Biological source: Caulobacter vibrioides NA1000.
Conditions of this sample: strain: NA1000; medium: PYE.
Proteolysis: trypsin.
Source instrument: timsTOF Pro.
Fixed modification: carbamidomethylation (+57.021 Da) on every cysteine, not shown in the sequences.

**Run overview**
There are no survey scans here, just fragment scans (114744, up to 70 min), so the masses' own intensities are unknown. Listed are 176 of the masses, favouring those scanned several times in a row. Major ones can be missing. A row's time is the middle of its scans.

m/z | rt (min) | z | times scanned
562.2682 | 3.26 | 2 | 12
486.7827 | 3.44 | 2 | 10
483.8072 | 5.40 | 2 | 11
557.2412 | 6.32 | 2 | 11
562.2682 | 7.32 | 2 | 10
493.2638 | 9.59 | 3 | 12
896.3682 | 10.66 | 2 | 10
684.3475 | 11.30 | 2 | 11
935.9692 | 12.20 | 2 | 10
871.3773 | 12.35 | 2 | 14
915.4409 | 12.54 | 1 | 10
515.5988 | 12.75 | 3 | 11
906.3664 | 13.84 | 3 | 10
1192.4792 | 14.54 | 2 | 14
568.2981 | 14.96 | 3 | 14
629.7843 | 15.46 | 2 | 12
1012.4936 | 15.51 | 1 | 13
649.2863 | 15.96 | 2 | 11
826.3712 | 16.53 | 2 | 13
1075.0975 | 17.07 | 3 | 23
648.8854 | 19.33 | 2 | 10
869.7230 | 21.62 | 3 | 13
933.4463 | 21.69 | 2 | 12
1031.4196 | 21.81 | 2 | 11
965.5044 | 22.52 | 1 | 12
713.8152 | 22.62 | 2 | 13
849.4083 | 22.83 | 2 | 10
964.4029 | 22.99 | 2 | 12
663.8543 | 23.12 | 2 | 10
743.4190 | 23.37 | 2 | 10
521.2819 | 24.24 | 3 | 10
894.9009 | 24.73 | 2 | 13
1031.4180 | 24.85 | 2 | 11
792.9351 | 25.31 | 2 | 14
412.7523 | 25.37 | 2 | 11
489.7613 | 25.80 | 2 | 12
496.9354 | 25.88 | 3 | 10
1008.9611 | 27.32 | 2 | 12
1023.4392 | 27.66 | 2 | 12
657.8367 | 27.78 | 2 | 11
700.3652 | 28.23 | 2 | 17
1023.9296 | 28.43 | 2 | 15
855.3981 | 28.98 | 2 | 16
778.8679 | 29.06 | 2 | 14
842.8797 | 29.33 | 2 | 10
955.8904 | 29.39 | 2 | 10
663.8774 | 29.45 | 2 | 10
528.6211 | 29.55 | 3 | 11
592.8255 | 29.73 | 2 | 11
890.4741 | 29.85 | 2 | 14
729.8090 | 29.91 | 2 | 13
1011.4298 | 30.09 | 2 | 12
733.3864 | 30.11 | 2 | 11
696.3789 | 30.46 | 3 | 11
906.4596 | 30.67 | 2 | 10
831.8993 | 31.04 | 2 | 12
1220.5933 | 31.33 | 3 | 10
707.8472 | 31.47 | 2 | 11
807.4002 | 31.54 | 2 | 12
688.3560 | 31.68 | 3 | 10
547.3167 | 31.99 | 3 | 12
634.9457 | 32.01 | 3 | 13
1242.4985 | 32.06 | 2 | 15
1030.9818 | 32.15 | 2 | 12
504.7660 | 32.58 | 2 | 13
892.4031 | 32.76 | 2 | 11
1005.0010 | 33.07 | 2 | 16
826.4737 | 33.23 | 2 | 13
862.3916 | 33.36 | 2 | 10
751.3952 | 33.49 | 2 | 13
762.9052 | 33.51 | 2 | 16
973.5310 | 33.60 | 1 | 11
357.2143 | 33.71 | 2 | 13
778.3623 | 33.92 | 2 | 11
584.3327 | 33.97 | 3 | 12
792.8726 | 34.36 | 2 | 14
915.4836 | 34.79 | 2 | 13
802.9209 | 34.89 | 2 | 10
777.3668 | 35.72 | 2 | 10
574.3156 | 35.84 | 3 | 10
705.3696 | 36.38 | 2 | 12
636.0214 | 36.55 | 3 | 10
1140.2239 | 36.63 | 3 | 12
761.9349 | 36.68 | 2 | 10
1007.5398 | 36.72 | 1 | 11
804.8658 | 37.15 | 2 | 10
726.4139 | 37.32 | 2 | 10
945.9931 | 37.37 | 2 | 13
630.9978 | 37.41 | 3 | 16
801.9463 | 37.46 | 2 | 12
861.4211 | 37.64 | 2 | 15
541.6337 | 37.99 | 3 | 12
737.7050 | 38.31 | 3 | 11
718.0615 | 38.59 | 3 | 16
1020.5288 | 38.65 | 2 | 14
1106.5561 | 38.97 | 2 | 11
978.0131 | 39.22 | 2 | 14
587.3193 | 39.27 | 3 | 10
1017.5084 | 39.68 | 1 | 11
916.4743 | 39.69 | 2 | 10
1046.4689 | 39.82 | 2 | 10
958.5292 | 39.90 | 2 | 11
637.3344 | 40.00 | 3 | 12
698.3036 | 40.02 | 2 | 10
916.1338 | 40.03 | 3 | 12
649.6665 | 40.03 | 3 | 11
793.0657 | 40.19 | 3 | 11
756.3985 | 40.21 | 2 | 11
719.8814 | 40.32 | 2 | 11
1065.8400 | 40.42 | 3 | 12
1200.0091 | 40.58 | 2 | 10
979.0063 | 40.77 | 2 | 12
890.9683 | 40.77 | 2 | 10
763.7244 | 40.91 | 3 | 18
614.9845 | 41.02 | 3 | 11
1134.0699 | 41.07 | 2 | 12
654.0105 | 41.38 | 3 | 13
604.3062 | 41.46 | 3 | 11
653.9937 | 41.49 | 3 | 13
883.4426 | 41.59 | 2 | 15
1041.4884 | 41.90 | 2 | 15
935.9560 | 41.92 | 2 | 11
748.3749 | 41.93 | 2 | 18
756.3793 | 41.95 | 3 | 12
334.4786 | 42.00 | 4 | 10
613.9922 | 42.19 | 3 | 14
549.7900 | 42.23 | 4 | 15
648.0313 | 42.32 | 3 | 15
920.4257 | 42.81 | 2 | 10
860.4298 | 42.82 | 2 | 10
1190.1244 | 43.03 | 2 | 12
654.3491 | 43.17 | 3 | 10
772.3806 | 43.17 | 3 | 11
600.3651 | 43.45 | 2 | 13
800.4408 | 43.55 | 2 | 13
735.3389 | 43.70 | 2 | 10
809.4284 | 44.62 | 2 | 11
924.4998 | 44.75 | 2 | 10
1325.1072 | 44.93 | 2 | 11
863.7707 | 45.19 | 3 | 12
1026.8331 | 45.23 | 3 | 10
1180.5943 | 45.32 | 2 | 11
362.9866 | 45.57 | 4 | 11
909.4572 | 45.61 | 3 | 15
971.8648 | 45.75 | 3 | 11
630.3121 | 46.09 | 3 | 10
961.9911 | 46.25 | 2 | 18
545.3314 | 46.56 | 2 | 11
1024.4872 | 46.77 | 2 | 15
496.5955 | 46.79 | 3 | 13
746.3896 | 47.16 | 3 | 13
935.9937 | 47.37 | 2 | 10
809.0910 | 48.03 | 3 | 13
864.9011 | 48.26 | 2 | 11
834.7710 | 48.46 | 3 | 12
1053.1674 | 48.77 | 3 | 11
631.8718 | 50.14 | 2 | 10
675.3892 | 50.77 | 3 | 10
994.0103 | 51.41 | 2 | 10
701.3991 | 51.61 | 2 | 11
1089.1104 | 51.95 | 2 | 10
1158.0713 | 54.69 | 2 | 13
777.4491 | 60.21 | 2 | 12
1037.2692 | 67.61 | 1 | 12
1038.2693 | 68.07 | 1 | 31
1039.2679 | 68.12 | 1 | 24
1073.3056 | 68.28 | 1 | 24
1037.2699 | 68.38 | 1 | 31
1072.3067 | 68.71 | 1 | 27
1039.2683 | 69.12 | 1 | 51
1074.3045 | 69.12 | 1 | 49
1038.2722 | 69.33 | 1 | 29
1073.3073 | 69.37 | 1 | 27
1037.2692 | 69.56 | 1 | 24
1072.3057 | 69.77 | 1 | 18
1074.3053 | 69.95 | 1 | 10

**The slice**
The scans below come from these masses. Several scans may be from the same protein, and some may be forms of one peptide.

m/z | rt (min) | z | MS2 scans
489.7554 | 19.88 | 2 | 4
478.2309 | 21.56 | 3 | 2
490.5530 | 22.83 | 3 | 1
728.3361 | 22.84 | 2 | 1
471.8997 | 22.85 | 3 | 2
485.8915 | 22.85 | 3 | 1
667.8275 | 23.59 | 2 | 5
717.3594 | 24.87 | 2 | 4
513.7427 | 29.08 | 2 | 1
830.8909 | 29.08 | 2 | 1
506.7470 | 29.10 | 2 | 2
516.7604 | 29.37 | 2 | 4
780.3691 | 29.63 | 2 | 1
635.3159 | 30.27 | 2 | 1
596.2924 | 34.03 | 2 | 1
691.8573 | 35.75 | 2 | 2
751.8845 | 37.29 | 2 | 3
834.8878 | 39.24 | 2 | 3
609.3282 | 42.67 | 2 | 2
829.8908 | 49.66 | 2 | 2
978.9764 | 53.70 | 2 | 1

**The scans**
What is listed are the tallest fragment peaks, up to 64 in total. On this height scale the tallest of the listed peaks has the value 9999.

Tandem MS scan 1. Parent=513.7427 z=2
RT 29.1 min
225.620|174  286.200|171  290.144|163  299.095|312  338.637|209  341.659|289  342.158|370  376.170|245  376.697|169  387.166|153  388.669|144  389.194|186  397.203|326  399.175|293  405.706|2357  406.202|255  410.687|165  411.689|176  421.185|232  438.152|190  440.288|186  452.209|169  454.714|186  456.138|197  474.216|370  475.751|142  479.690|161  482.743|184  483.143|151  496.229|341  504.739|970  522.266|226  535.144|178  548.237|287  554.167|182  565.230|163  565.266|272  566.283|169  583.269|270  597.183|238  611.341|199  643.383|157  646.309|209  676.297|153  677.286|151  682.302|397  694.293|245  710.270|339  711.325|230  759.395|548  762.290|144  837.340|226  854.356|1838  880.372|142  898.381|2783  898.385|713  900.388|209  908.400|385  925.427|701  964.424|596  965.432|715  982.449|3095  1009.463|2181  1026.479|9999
Best match: TDVQDIIGK and a calcium ion in place of two protons (+37.947 Da), position not fixed by the fragments, 90%
Source protein: TonB-dependent outer membrane receptor ChvT (chvT, A0A0H3CCA6)
Assigned peaks: y7++ (405.706), y8-NH3++ (454.714), precursor-H2O++ (504.739), y5-H2O+ (565.266), y5+ (583.269), b5+ (597.183), b6+ (710.270), y6+ (711.325), b8+ (880.372), y8-NH3+ (908.400), y8+ (925.427), precursor+ (1026.479)

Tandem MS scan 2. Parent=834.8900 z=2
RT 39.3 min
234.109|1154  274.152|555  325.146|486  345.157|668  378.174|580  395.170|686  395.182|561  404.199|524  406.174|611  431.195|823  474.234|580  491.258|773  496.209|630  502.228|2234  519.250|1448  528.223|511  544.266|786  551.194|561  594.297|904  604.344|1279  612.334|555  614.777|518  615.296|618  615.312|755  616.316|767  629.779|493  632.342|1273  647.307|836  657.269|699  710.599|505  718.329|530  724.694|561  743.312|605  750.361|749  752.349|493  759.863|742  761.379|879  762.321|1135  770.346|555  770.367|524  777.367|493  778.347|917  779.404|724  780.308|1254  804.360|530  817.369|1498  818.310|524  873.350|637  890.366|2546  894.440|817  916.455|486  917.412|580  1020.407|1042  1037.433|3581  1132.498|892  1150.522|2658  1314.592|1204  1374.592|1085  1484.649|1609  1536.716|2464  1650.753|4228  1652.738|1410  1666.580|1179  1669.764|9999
Best match: LAGNYLFEQHDFTN, 99%
Source protein: TonB-dependent outer membrane receptor ChvT (chvT, A0A0H3CCA6)
Assigned peaks: y2+ (234.109), internal EQH (395.170), internal AGNY (406.174), y4+ (496.209), b5-NH3+ (502.228), internal QHDF (528.223), a6+ (604.344), b6-NH3+ (615.312), b6+ (632.342), y6-H2O+ (743.312), b13-H2O++ (759.863), y13++ (778.347), b7+ (779.404), y7+ (890.366), y8-NH3+ (1020.407), y8+ (1037.433), y9-H2O+ (1132.498), y9+ (1150.522), y12+ (1484.649), b13+ (1536.716)

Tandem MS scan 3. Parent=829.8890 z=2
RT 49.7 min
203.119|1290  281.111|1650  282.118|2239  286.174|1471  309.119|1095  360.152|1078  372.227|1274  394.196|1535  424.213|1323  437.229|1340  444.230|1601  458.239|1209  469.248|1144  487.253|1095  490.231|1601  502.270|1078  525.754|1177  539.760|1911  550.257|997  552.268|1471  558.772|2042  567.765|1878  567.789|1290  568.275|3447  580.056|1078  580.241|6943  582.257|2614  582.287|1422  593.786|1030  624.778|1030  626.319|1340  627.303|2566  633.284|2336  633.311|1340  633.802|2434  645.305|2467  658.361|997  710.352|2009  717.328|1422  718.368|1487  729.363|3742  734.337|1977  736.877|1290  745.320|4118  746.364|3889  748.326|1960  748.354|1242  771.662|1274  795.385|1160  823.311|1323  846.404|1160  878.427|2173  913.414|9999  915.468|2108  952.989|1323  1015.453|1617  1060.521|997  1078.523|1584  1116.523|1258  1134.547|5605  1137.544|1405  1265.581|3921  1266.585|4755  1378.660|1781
Best match: IGGTASGTTPAYGMIDF, 90%
Source protein: TonB-dependent outer membrane receptor ChvT (chvT, A0A0H3CCA6)
Assigned peaks: y2+ (281.111), y3+ (394.196), b6+ (487.253), y5+ (582.257), b8-H2O+ (627.303), a9+ (718.368), y6+ (745.320), b9+ (746.364), y8+ (913.414), b13-H2O+ (1116.523), b13+ (1134.547), b14+ (1265.581), b14+ 13C (1266.585), b15+ (1378.660)

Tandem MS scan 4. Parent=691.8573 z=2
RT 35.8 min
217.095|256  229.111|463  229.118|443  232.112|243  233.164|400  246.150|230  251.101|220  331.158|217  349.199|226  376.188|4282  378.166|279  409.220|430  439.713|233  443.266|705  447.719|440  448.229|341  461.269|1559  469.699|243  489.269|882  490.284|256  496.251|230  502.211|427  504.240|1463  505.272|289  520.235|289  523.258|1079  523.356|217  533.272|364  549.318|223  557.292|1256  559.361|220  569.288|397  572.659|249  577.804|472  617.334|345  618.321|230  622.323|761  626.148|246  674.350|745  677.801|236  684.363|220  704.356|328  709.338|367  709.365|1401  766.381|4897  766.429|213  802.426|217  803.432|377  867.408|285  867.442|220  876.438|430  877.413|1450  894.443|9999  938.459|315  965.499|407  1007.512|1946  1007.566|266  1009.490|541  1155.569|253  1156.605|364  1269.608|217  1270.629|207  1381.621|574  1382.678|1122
Best match: IDFIQGSVNYAR, 99%
Source protein: TonB-dependent outer membrane receptor ChvT (chvT, A0A0H3CCA6)
Assigned peaks: b2+ (229.118), b3+ (376.188), y3+ (409.220), y8++ (447.719), b4+ (489.269), y4+ (523.258), y10-NH3++ (569.288), y10++ (577.804), b5+ (617.334), y5+ (622.323), b6+ (674.350), y6+ (709.365), y7+ (766.381), y8-H2O+ (876.438), y8-NH3+ (877.413), y8+ (894.443), y9+ (1007.512), y11+ (1269.608)

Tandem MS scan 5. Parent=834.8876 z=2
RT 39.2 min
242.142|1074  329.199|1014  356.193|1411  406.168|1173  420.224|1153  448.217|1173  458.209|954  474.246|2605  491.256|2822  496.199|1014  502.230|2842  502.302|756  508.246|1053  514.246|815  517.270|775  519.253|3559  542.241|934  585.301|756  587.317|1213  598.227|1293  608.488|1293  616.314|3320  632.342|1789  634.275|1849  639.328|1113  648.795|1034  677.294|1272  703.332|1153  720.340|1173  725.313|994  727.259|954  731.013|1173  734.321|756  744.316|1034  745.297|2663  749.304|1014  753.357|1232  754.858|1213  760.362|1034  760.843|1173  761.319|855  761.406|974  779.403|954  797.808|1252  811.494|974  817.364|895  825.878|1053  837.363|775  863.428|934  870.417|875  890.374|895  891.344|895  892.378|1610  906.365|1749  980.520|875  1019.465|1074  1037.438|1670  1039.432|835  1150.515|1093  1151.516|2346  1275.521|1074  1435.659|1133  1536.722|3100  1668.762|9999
The same precursor as scan 2 and at about the same time. Recurring here: scan 2's b6+, b7+, b13+, y4+, y7+, y8+ and y9+.
Best match: LAGNYLFEQHDFTN, 99%
Source protein: TonB-dependent outer membrane receptor ChvT (chvT, A0A0H3CCA6)
Assigned peaks: b4+ (356.193), internal AGNY (406.168), internal GNYL (448.217), y4+ (496.199), b5-NH3+ (502.230), b5+ (519.253), b6+ (632.342), y12-NH3++ (734.321), y6+ (761.319), b7-H2O+ (761.406), b7+ (779.403), precursor-H2O++ (825.878), y7+ (890.374), b9-NH3+ (1019.465), y8+ (1037.438), y9+ (1150.515), b12+ (1435.659), b13+ (1536.722), precursor+ (1668.762)

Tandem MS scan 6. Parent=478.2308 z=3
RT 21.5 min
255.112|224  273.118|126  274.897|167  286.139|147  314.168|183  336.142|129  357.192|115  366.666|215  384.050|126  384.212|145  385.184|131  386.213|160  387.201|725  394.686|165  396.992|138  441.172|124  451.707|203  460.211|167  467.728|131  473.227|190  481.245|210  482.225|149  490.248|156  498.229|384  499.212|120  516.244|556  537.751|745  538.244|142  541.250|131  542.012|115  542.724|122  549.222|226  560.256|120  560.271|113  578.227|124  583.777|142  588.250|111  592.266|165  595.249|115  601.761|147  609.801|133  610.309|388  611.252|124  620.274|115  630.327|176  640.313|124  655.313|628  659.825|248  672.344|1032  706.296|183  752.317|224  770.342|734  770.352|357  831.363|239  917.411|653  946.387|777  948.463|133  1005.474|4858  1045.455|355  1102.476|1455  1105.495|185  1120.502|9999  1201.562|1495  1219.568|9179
Best match: no peptide assigned

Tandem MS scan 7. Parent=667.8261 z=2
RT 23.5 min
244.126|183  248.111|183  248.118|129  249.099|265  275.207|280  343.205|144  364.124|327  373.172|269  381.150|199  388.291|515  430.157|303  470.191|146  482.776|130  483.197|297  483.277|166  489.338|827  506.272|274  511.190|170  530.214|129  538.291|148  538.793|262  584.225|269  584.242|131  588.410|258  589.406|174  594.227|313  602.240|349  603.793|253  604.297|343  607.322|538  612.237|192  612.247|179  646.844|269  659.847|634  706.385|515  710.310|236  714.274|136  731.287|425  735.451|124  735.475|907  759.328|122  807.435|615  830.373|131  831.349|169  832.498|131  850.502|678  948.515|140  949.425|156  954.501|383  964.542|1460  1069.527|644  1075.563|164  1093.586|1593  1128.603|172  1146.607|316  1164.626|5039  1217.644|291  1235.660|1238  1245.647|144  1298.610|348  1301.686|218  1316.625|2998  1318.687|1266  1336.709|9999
Best match: QHDFTVTYAPR, 90%
Source protein: TonB-dependent outer membrane receptor ChvT (chvT, A0A0H3CCA6)
Assigned peaks: b2-H2O+ (248.111), b2-NH3+ (249.099), y3+ (343.205), b3-NH3+ (364.124), b3+ (381.150), y4+ (506.272), b4-NH3+ (511.190), y10++ (603.793), y10++ 13C (604.297), y5+ (607.322), b5-NH3+ (612.237), y6+ (706.385), y7+ (807.435), y8+ (954.501), y9+ (1069.527)

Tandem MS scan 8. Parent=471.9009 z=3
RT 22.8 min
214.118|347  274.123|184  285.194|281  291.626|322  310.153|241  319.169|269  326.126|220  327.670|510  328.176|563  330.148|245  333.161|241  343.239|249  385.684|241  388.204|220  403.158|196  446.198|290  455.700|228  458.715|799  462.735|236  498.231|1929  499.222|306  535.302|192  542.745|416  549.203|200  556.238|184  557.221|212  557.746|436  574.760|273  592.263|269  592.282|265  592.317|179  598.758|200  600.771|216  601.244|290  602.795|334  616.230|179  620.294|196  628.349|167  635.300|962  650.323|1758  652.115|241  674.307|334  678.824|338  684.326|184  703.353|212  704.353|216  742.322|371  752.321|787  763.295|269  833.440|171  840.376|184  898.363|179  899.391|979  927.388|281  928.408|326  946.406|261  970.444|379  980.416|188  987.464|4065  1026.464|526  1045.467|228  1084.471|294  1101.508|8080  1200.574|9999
Best match: GGVVNAFDREPD(-h2o)R, 50% / GGVVNAFDRE(-h2o)PDR, 40%
Source protein: TonB-dependent outer membrane receptor ChvT (chvT, A0A0H3CCA6)
Assigned peaks (top candidate): b3+ (214.118), y5++ (327.670), y7++ (458.715), y4+ (498.231), y9-NH3++ (542.745), y10-NH3++ (592.282), b12++ (620.294), y11++ (650.323), y6-NH3+ (752.321), y7-NH3+ (899.391), y8-NH3+ (970.444), y8+ (987.464), y9-NH3+ (1084.471), y9+ (1101.508), y10+ (1200.574)

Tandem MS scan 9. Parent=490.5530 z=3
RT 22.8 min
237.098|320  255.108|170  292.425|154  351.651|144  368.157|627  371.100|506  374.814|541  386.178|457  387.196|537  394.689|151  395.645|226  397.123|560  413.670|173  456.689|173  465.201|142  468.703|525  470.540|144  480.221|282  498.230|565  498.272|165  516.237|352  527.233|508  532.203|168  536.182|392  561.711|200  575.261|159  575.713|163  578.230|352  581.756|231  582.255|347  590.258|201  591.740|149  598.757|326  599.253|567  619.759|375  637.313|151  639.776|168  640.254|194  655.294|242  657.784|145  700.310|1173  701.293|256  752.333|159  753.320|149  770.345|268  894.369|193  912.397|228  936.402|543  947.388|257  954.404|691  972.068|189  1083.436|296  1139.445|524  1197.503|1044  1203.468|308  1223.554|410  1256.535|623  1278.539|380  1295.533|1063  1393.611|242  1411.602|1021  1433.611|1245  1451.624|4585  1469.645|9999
Best match: no peptide assigned

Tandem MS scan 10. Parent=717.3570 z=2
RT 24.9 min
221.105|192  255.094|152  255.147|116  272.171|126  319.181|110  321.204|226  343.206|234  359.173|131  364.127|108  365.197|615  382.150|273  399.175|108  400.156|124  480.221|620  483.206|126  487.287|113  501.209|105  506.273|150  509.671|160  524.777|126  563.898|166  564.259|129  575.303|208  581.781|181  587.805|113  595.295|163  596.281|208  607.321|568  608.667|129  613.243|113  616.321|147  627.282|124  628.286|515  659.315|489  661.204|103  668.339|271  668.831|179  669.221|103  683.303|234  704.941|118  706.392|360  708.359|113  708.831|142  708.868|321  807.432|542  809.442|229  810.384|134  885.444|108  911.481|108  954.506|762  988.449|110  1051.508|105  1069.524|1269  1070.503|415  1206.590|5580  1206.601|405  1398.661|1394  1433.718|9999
Relative to scan 7, this peptide measures about 99.06 Da heavier. Recurring here: that scan's y3+, y4+, y5+, y6+, y7+, y8+ and y9+. Shifted by that mass: scan 7's b3+ to 480.221 (b4+ here).
Best match: VQHDFTVTYAPR, 99%
Source protein: TonB-dependent outer membrane receptor ChvT (chvT, A0A0H3CCA6)
Assigned peaks: y2-NH3+ (255.147), y2+ (272.171), y3+ (343.206), b3+ (365.197), b4+ (480.221), internal HDFT (501.209), y4+ (506.273), b10++ (581.781), y10-NH3++ (595.295), y5+ (607.321), b5+ (627.282), y11-NH3++ (659.315), y6+ (706.392), precursor-H2O++ (708.359), y7+ (807.432), b7-NH3+ (810.384), y8+ (954.506), y9-H2O+ (1051.508), y9+ (1069.524), y10+ (1206.590), precursor+ (1433.718)

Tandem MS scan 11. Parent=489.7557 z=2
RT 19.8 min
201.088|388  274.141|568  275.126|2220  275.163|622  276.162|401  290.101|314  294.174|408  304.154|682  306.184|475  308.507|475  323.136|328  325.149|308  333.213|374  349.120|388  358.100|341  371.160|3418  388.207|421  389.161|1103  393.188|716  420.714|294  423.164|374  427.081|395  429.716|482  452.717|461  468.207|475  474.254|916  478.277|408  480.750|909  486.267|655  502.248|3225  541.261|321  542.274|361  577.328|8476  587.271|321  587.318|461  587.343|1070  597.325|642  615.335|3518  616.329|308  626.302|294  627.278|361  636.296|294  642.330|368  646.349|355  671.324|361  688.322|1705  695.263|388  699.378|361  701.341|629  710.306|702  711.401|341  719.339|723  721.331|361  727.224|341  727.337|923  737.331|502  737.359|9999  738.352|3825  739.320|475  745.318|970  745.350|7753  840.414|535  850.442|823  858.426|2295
Best match: AGICSTITR, 95%
Source protein: TonB-dependent outer membrane receptor ChvT (chvT, A0A0H3CCA6)
Assigned peaks: y2+ (276.162), internal CST (349.120), precursor-H2O++ (480.750), y5+ (577.328), y6-H2O+ (719.339), y6+ (737.359), y7+ (850.442)

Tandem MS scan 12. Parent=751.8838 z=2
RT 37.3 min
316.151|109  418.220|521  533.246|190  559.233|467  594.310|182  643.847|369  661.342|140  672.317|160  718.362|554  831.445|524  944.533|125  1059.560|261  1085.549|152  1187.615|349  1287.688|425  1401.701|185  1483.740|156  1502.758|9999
Against scan 1, the neutral mass is about 476.28 Da heavier. Moved by the same mass, divided by the ion's charge: scan 1's y5+ to 1059.560 (y9+ here), y6+ to 1187.615 (y10+ here), y7++ to 643.847 (y11++ here), y8+ to 1401.701 (y12+ here).
Best match: TDVQDIIGKDWGR, 99%
Source protein: TonB-dependent outer membrane receptor ChvT (chvT, A0A0H3CCA6)
Assigned peaks: b3+ (316.151), y3+ (418.220), y4+ (533.246), b5+ (559.233), y10++ (594.310), y11++ (643.847), y5+ (661.342), b6+ (672.317), y6+ (718.362), y7+ (831.445), y8+ (944.533), y9+ (1059.560), b10+ (1085.549), y10+ (1187.615), y12+ (1401.701), precursor+ (1502.758)

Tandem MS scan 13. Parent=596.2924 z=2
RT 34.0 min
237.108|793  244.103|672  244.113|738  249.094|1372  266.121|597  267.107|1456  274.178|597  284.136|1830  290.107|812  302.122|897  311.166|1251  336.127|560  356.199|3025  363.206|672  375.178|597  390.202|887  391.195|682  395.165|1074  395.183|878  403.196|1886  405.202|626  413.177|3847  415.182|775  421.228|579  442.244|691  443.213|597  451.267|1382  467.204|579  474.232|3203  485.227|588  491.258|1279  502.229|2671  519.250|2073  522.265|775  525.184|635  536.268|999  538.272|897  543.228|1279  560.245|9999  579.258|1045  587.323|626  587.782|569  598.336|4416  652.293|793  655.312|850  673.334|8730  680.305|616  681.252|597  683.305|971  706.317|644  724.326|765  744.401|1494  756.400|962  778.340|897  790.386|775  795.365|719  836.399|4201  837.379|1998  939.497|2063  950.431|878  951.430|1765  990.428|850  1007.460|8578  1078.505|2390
Against scan 5, the neutral mass is about 477.19 Da lighter. Shared peaks include scan 5's b4+ and b5+. Moved by the same mass: that scan's y6+ to 284.136 (y2+ here), y7+ to 413.177 (y3+ here), y8+ to 560.245 (y4+ here), y9+ to 673.334 (y5+ here).
Best match: LAGNYLFEQH, 99%
Source protein: TonB-dependent outer membrane receptor ChvT (chvT, A0A0H3CCA6)
Assigned peaks: y2-NH3+ (267.107), y2+ (284.136), b4+ (356.199), internal LFE (390.202), internal NYL (391.195), y3-H2O+ (395.165), y3+ (413.177), y7-NH3++ (467.204), a5+ (491.258), b5-NH3+ (502.229), b5+ (519.250), y4-NH3+ (543.228), y4+ (560.245), precursor-NH3++ (587.782), y5-H2O+ (655.312), y5+ (673.334), y6+ (836.399), y7+ (950.431), y8-NH3+ (990.428), y8+ (1007.460), y9+ (1078.505)

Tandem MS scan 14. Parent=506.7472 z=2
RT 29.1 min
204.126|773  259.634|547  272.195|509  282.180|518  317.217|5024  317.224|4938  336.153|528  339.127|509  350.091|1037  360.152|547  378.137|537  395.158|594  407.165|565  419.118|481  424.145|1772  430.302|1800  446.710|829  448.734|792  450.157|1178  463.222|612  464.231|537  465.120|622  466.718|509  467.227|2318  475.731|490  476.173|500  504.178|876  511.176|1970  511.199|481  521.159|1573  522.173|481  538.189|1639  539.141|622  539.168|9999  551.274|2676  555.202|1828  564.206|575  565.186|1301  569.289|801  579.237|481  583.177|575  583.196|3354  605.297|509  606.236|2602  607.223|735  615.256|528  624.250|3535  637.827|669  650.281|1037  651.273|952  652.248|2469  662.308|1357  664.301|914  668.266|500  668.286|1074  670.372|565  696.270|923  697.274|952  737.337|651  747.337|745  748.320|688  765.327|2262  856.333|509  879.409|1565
Best match: none found

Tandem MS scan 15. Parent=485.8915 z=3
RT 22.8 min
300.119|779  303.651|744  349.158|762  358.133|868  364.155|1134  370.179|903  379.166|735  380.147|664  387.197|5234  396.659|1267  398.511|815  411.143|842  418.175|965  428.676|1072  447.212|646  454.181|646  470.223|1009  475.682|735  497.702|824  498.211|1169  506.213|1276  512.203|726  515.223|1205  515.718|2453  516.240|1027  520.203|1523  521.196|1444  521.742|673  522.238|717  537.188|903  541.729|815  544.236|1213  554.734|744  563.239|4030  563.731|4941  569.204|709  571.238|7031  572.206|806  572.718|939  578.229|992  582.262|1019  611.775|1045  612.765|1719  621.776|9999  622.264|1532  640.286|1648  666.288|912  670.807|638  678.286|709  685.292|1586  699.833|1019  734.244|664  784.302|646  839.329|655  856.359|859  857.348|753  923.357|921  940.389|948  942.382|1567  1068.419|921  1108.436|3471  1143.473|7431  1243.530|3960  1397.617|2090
Best match: GGVVNAFDREPDR plus an aluminium ion in place of three protons (+23.958 Da), site not determined, 90%
Source protein: TonB-dependent outer membrane receptor ChvT (chvT, A0A0H3CCA6)
Assigned peaks: y3-NH3+ (370.179), y3+ (387.197), y8-H2O++ (506.213), y8++ (515.223), y4+ (516.240), y9-H2O++ (563.239), y9-NH3++ (563.731), internal FD(al)RE (572.206), y10-H2O++ (612.765), y10++ (621.776), y12++ (699.833), y7-H2O+ (940.389), y9+ (1143.473)

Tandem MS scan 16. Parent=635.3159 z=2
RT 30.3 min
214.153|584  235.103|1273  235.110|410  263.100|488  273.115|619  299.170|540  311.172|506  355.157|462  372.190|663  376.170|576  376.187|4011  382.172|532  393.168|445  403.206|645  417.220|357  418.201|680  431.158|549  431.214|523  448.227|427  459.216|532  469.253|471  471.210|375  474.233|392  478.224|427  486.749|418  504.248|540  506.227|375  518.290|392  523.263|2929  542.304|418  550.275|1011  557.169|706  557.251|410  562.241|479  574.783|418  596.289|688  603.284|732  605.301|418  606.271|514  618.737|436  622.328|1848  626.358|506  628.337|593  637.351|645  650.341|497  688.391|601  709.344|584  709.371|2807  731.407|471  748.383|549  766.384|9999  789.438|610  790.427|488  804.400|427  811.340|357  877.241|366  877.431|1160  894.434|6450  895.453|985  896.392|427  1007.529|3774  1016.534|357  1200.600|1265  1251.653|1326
Against scan 4, this peptide measures about 113.08 Da lighter. Shared peaks include scan 4's y4+, y5+, y6+, y7+, y8+ and y9+. Shifted by that mass: that scan's b3+ to 263.100 (b2+ here), b4+ to 376.187 (b3+ here), b5+ to 504.248 (b4+ here).
Best match: DFIQGSVNYAR, 99%
Source protein: TonB-dependent outer membrane receptor ChvT (chvT, A0A0H3CCA6)
Assigned peaks: a2+ (235.110), b2+ (263.100), internal IQG (299.170), internal QGSV (372.190), b3+ (376.187), b4+ (504.248), y4-NH3+ (506.227), y4+ (523.263), y5-NH3+ (605.301), y5+ (622.328), y6+ (709.371), y7-H2O+ (748.383), y7+ (766.384), y8-NH3+ (877.431), y8+ (894.434), y9+ (1007.529)

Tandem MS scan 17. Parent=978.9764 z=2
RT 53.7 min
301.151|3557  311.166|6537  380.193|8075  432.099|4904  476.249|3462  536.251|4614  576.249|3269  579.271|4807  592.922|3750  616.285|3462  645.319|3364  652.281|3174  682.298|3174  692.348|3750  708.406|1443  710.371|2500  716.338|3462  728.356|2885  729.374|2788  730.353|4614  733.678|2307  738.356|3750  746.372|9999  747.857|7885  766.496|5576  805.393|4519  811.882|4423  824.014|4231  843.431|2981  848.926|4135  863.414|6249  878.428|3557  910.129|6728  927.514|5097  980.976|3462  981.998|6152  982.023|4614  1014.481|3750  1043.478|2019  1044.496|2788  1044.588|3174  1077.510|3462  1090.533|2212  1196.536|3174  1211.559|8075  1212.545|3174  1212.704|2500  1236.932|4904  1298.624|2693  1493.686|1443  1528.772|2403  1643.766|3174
Compared with scan 3, the neutral mass is about 298.17 Da heavier. The peaks in common include that scan's b9+. Shifted by that mass: that scan's y2+ to 579.271 (y5+ here), y6+ to 1043.478 (y9+ here).
Best match: IGGTASGTTPAYGMIDFIQG, 90%
Source protein: TonB-dependent outer membrane receptor ChvT (chvT, A0A0H3CCA6)
Assigned peaks: b4-H2O+ (311.166), y5+ (579.271), b8+ (645.319), y6+ (692.348), b9-H2O+ (728.356), b9+ (746.372), y7-H2O+ (805.393), b10+ (843.431), y8-NH3+ (863.414), y9+ (1043.478), b12+ (1077.510), y11+ (1211.559), b16+ (1493.686)

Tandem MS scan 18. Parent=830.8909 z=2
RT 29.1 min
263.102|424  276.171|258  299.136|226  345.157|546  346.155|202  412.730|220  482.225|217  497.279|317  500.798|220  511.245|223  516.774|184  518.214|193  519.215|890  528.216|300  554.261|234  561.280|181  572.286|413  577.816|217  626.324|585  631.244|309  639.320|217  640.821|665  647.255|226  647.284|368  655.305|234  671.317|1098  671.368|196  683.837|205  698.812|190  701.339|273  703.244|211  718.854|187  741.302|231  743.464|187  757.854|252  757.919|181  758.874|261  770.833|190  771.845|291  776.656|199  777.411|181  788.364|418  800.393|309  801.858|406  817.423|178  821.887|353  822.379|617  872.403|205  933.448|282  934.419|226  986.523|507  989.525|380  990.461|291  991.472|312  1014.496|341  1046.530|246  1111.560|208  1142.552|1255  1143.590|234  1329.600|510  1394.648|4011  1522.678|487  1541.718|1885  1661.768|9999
Best match: YYSTRPFVQHDFT, 55%
Source protein: TonB-dependent outer membrane receptor ChvT (chvT, A0A0H3CCA6), if the peptide is right
Assigned peaks: a2+ (299.136), y4+ (519.215), internal QHDF (528.216), y5+ (647.284), b5+ (671.317), precursor-H2O++ (821.887), precursor-NH3++ (822.379), y8+ (990.461), y8+ 13C (991.472), b8+ (1014.496), b9+ (1142.552), b11+ (1394.648), b12+ (1541.718)

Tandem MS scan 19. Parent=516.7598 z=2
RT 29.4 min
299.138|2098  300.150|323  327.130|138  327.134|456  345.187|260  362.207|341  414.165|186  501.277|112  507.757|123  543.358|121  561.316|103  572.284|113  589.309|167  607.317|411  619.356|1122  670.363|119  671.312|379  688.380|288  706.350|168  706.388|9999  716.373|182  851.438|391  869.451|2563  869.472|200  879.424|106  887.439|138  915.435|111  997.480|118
Best match: YYSTRPFV, 99%
Source protein: TonB-dependent outer membrane receptor ChvT (chvT, A0A0H3CCA6)
Assigned peaks: a2+ (299.138), b2+ (327.134), y6-NH3++ (345.187), y3+ (362.207), b3+ (414.165), y4-NH3+ (501.277), precursor-H2O++ (507.757), y5+ (619.356), b5+ (671.312), y6-H2O+ (688.380), y6+ (706.388), y7-H2O+ (851.438), y7+ (869.451), a7+ (887.439), b7+ (915.435)

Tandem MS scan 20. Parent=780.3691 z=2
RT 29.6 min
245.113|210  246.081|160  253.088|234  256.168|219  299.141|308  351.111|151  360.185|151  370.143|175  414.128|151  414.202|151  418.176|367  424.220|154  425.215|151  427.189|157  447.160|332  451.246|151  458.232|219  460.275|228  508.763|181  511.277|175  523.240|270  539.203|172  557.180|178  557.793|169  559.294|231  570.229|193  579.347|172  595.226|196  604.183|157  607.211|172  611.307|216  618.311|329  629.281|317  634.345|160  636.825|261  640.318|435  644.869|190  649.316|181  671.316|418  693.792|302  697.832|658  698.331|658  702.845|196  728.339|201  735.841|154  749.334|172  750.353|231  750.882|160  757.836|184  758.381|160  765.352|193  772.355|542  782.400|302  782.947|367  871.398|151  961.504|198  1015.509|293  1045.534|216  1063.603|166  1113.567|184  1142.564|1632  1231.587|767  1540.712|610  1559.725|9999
Best match: YYSTRPFVQHDF, 65%
Source protein: TonB-dependent outer membrane receptor ChvT (chvT, A0A0H3CCA6), if the peptide is right
Assigned peaks: a2+ (299.141), y3+ (418.176), b7++ (458.232), b10++ (640.318), b5+ (671.316), b11++ (697.832), b11++ 13C (698.331), b6-H2O+ (750.353), y7-H2O+ (871.398), y8+ (1045.534), b9+ (1142.564)

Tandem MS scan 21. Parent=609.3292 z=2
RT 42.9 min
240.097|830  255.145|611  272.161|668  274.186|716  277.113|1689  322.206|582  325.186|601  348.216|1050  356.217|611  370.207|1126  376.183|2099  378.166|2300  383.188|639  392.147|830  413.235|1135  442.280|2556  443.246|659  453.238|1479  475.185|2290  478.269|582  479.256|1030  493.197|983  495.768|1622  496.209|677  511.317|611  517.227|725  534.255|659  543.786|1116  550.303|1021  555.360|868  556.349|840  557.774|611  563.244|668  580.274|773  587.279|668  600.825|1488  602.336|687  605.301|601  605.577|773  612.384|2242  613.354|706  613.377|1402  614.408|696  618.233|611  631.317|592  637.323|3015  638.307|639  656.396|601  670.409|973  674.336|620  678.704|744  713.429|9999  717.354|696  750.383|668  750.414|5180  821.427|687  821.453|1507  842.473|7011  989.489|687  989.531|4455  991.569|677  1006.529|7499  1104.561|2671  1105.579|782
Best match: IDFETGLGLPR, 99%
Source protein: TonB-dependent outer membrane receptor ChvT (chvT, A0A0H3CCA6)
Assigned peaks: y2-NH3+ (255.145), internal TGL (272.161), y7-H2O++ (348.216), b3+ (376.183), internal FET (378.166), internal DFE (392.147), y8-NH3++ (413.235), y4+ (442.280), y10-H2O++ (543.786), y5+ (555.360), precursor-NH3++ (600.825), y6+ (612.384), y7+ (713.429), y8+ (842.473), y9+ (989.531), y10+ (1104.561)

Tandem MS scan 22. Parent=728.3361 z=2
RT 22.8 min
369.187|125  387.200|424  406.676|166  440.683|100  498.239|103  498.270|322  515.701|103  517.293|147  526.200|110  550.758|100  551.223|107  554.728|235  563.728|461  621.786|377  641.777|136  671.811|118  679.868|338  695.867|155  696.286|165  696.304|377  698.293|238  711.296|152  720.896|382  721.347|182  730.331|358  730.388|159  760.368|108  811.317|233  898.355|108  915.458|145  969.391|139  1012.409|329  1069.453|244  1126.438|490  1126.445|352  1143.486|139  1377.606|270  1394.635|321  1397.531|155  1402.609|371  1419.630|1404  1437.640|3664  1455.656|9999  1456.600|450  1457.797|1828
Best match: GGVVNAFDREPDR, carrying an aluminium ion in place of three protons (+23.958 Da) at an undetermined site, 40%
Source protein: TonB-dependent outer membrane receptor ChvT (chvT, A0A0H3CCA6), if the peptide is right
Assigned peaks: y3-H2O+ (369.187), y3+ (387.200), b6+ (498.270), y9-NH3++ (563.728), y10++ (621.786), y5+ (696.304), b8+ (760.368), y6+ (811.317), y8-NH3+ (1012.409), b10+ (1069.453), y9-NH3+ (1126.445), y9+ (1143.486), precursor+ (1455.656)

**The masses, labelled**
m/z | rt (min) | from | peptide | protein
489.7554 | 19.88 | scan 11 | AGICSTITR | chvT
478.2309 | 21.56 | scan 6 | unknown | -
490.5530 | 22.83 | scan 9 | unknown | -
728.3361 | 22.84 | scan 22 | GGVVNAFDREPDR, carrying an aluminium ion in place of three protons (+23.958 Da) at an undetermined site (only a guess) | chvT, if the peptide is right
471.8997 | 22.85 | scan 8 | GGVVNAFDREPD(-h2o)R (site uncertain) | chvT
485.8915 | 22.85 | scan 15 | GGVVNAFDREPDR with an aluminium ion in place of three protons (+23.958 Da); the site is not settled | chvT
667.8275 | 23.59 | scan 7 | QHDFTVTYAPR | chvT
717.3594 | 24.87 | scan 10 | VQHDFTVTYAPR | chvT
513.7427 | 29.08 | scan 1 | TDVQDIIGK with a calcium ion in place of two protons (+37.947 Da); the site is not settled | chvT
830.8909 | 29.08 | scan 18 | YYSTRPFVQHDFT (uncertain) | chvT, if the peptide is right
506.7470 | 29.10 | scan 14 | unknown | -
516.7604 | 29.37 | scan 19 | YYSTRPFV | chvT
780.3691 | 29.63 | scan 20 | YYSTRPFVQHDF (uncertain) | chvT, if the peptide is right
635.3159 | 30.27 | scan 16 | DFIQGSVNYAR | chvT
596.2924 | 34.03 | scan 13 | LAGNYLFEQH | chvT
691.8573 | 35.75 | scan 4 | IDFIQGSVNYAR | chvT
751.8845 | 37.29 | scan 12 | TDVQDIIGKDWGR | chvT
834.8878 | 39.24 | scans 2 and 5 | LAGNYLFEQHDFTN | chvT
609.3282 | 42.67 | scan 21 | IDFETGLGLPR | chvT
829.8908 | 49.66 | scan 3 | IGGTASGTTPAYGMIDF | chvT
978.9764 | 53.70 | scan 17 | IGGTASGTTPAYGMIDFIQG | chvT

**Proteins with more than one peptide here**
- Scans 1, 2, 3, 4, 5, 7, 8, 10, 11, 12, 13, 15, 16, 17, 19 and 21: 14 peptides of TonB-dependent outer membrane receptor ChvT (chvT, A0A0H3CCA6). These scans cover residues 883-917, 931-943, 948-961, 969-979, 1031-1049 and 1056-1068 of its 1093 residues. Scans 18, 20 and 22 may belong here too.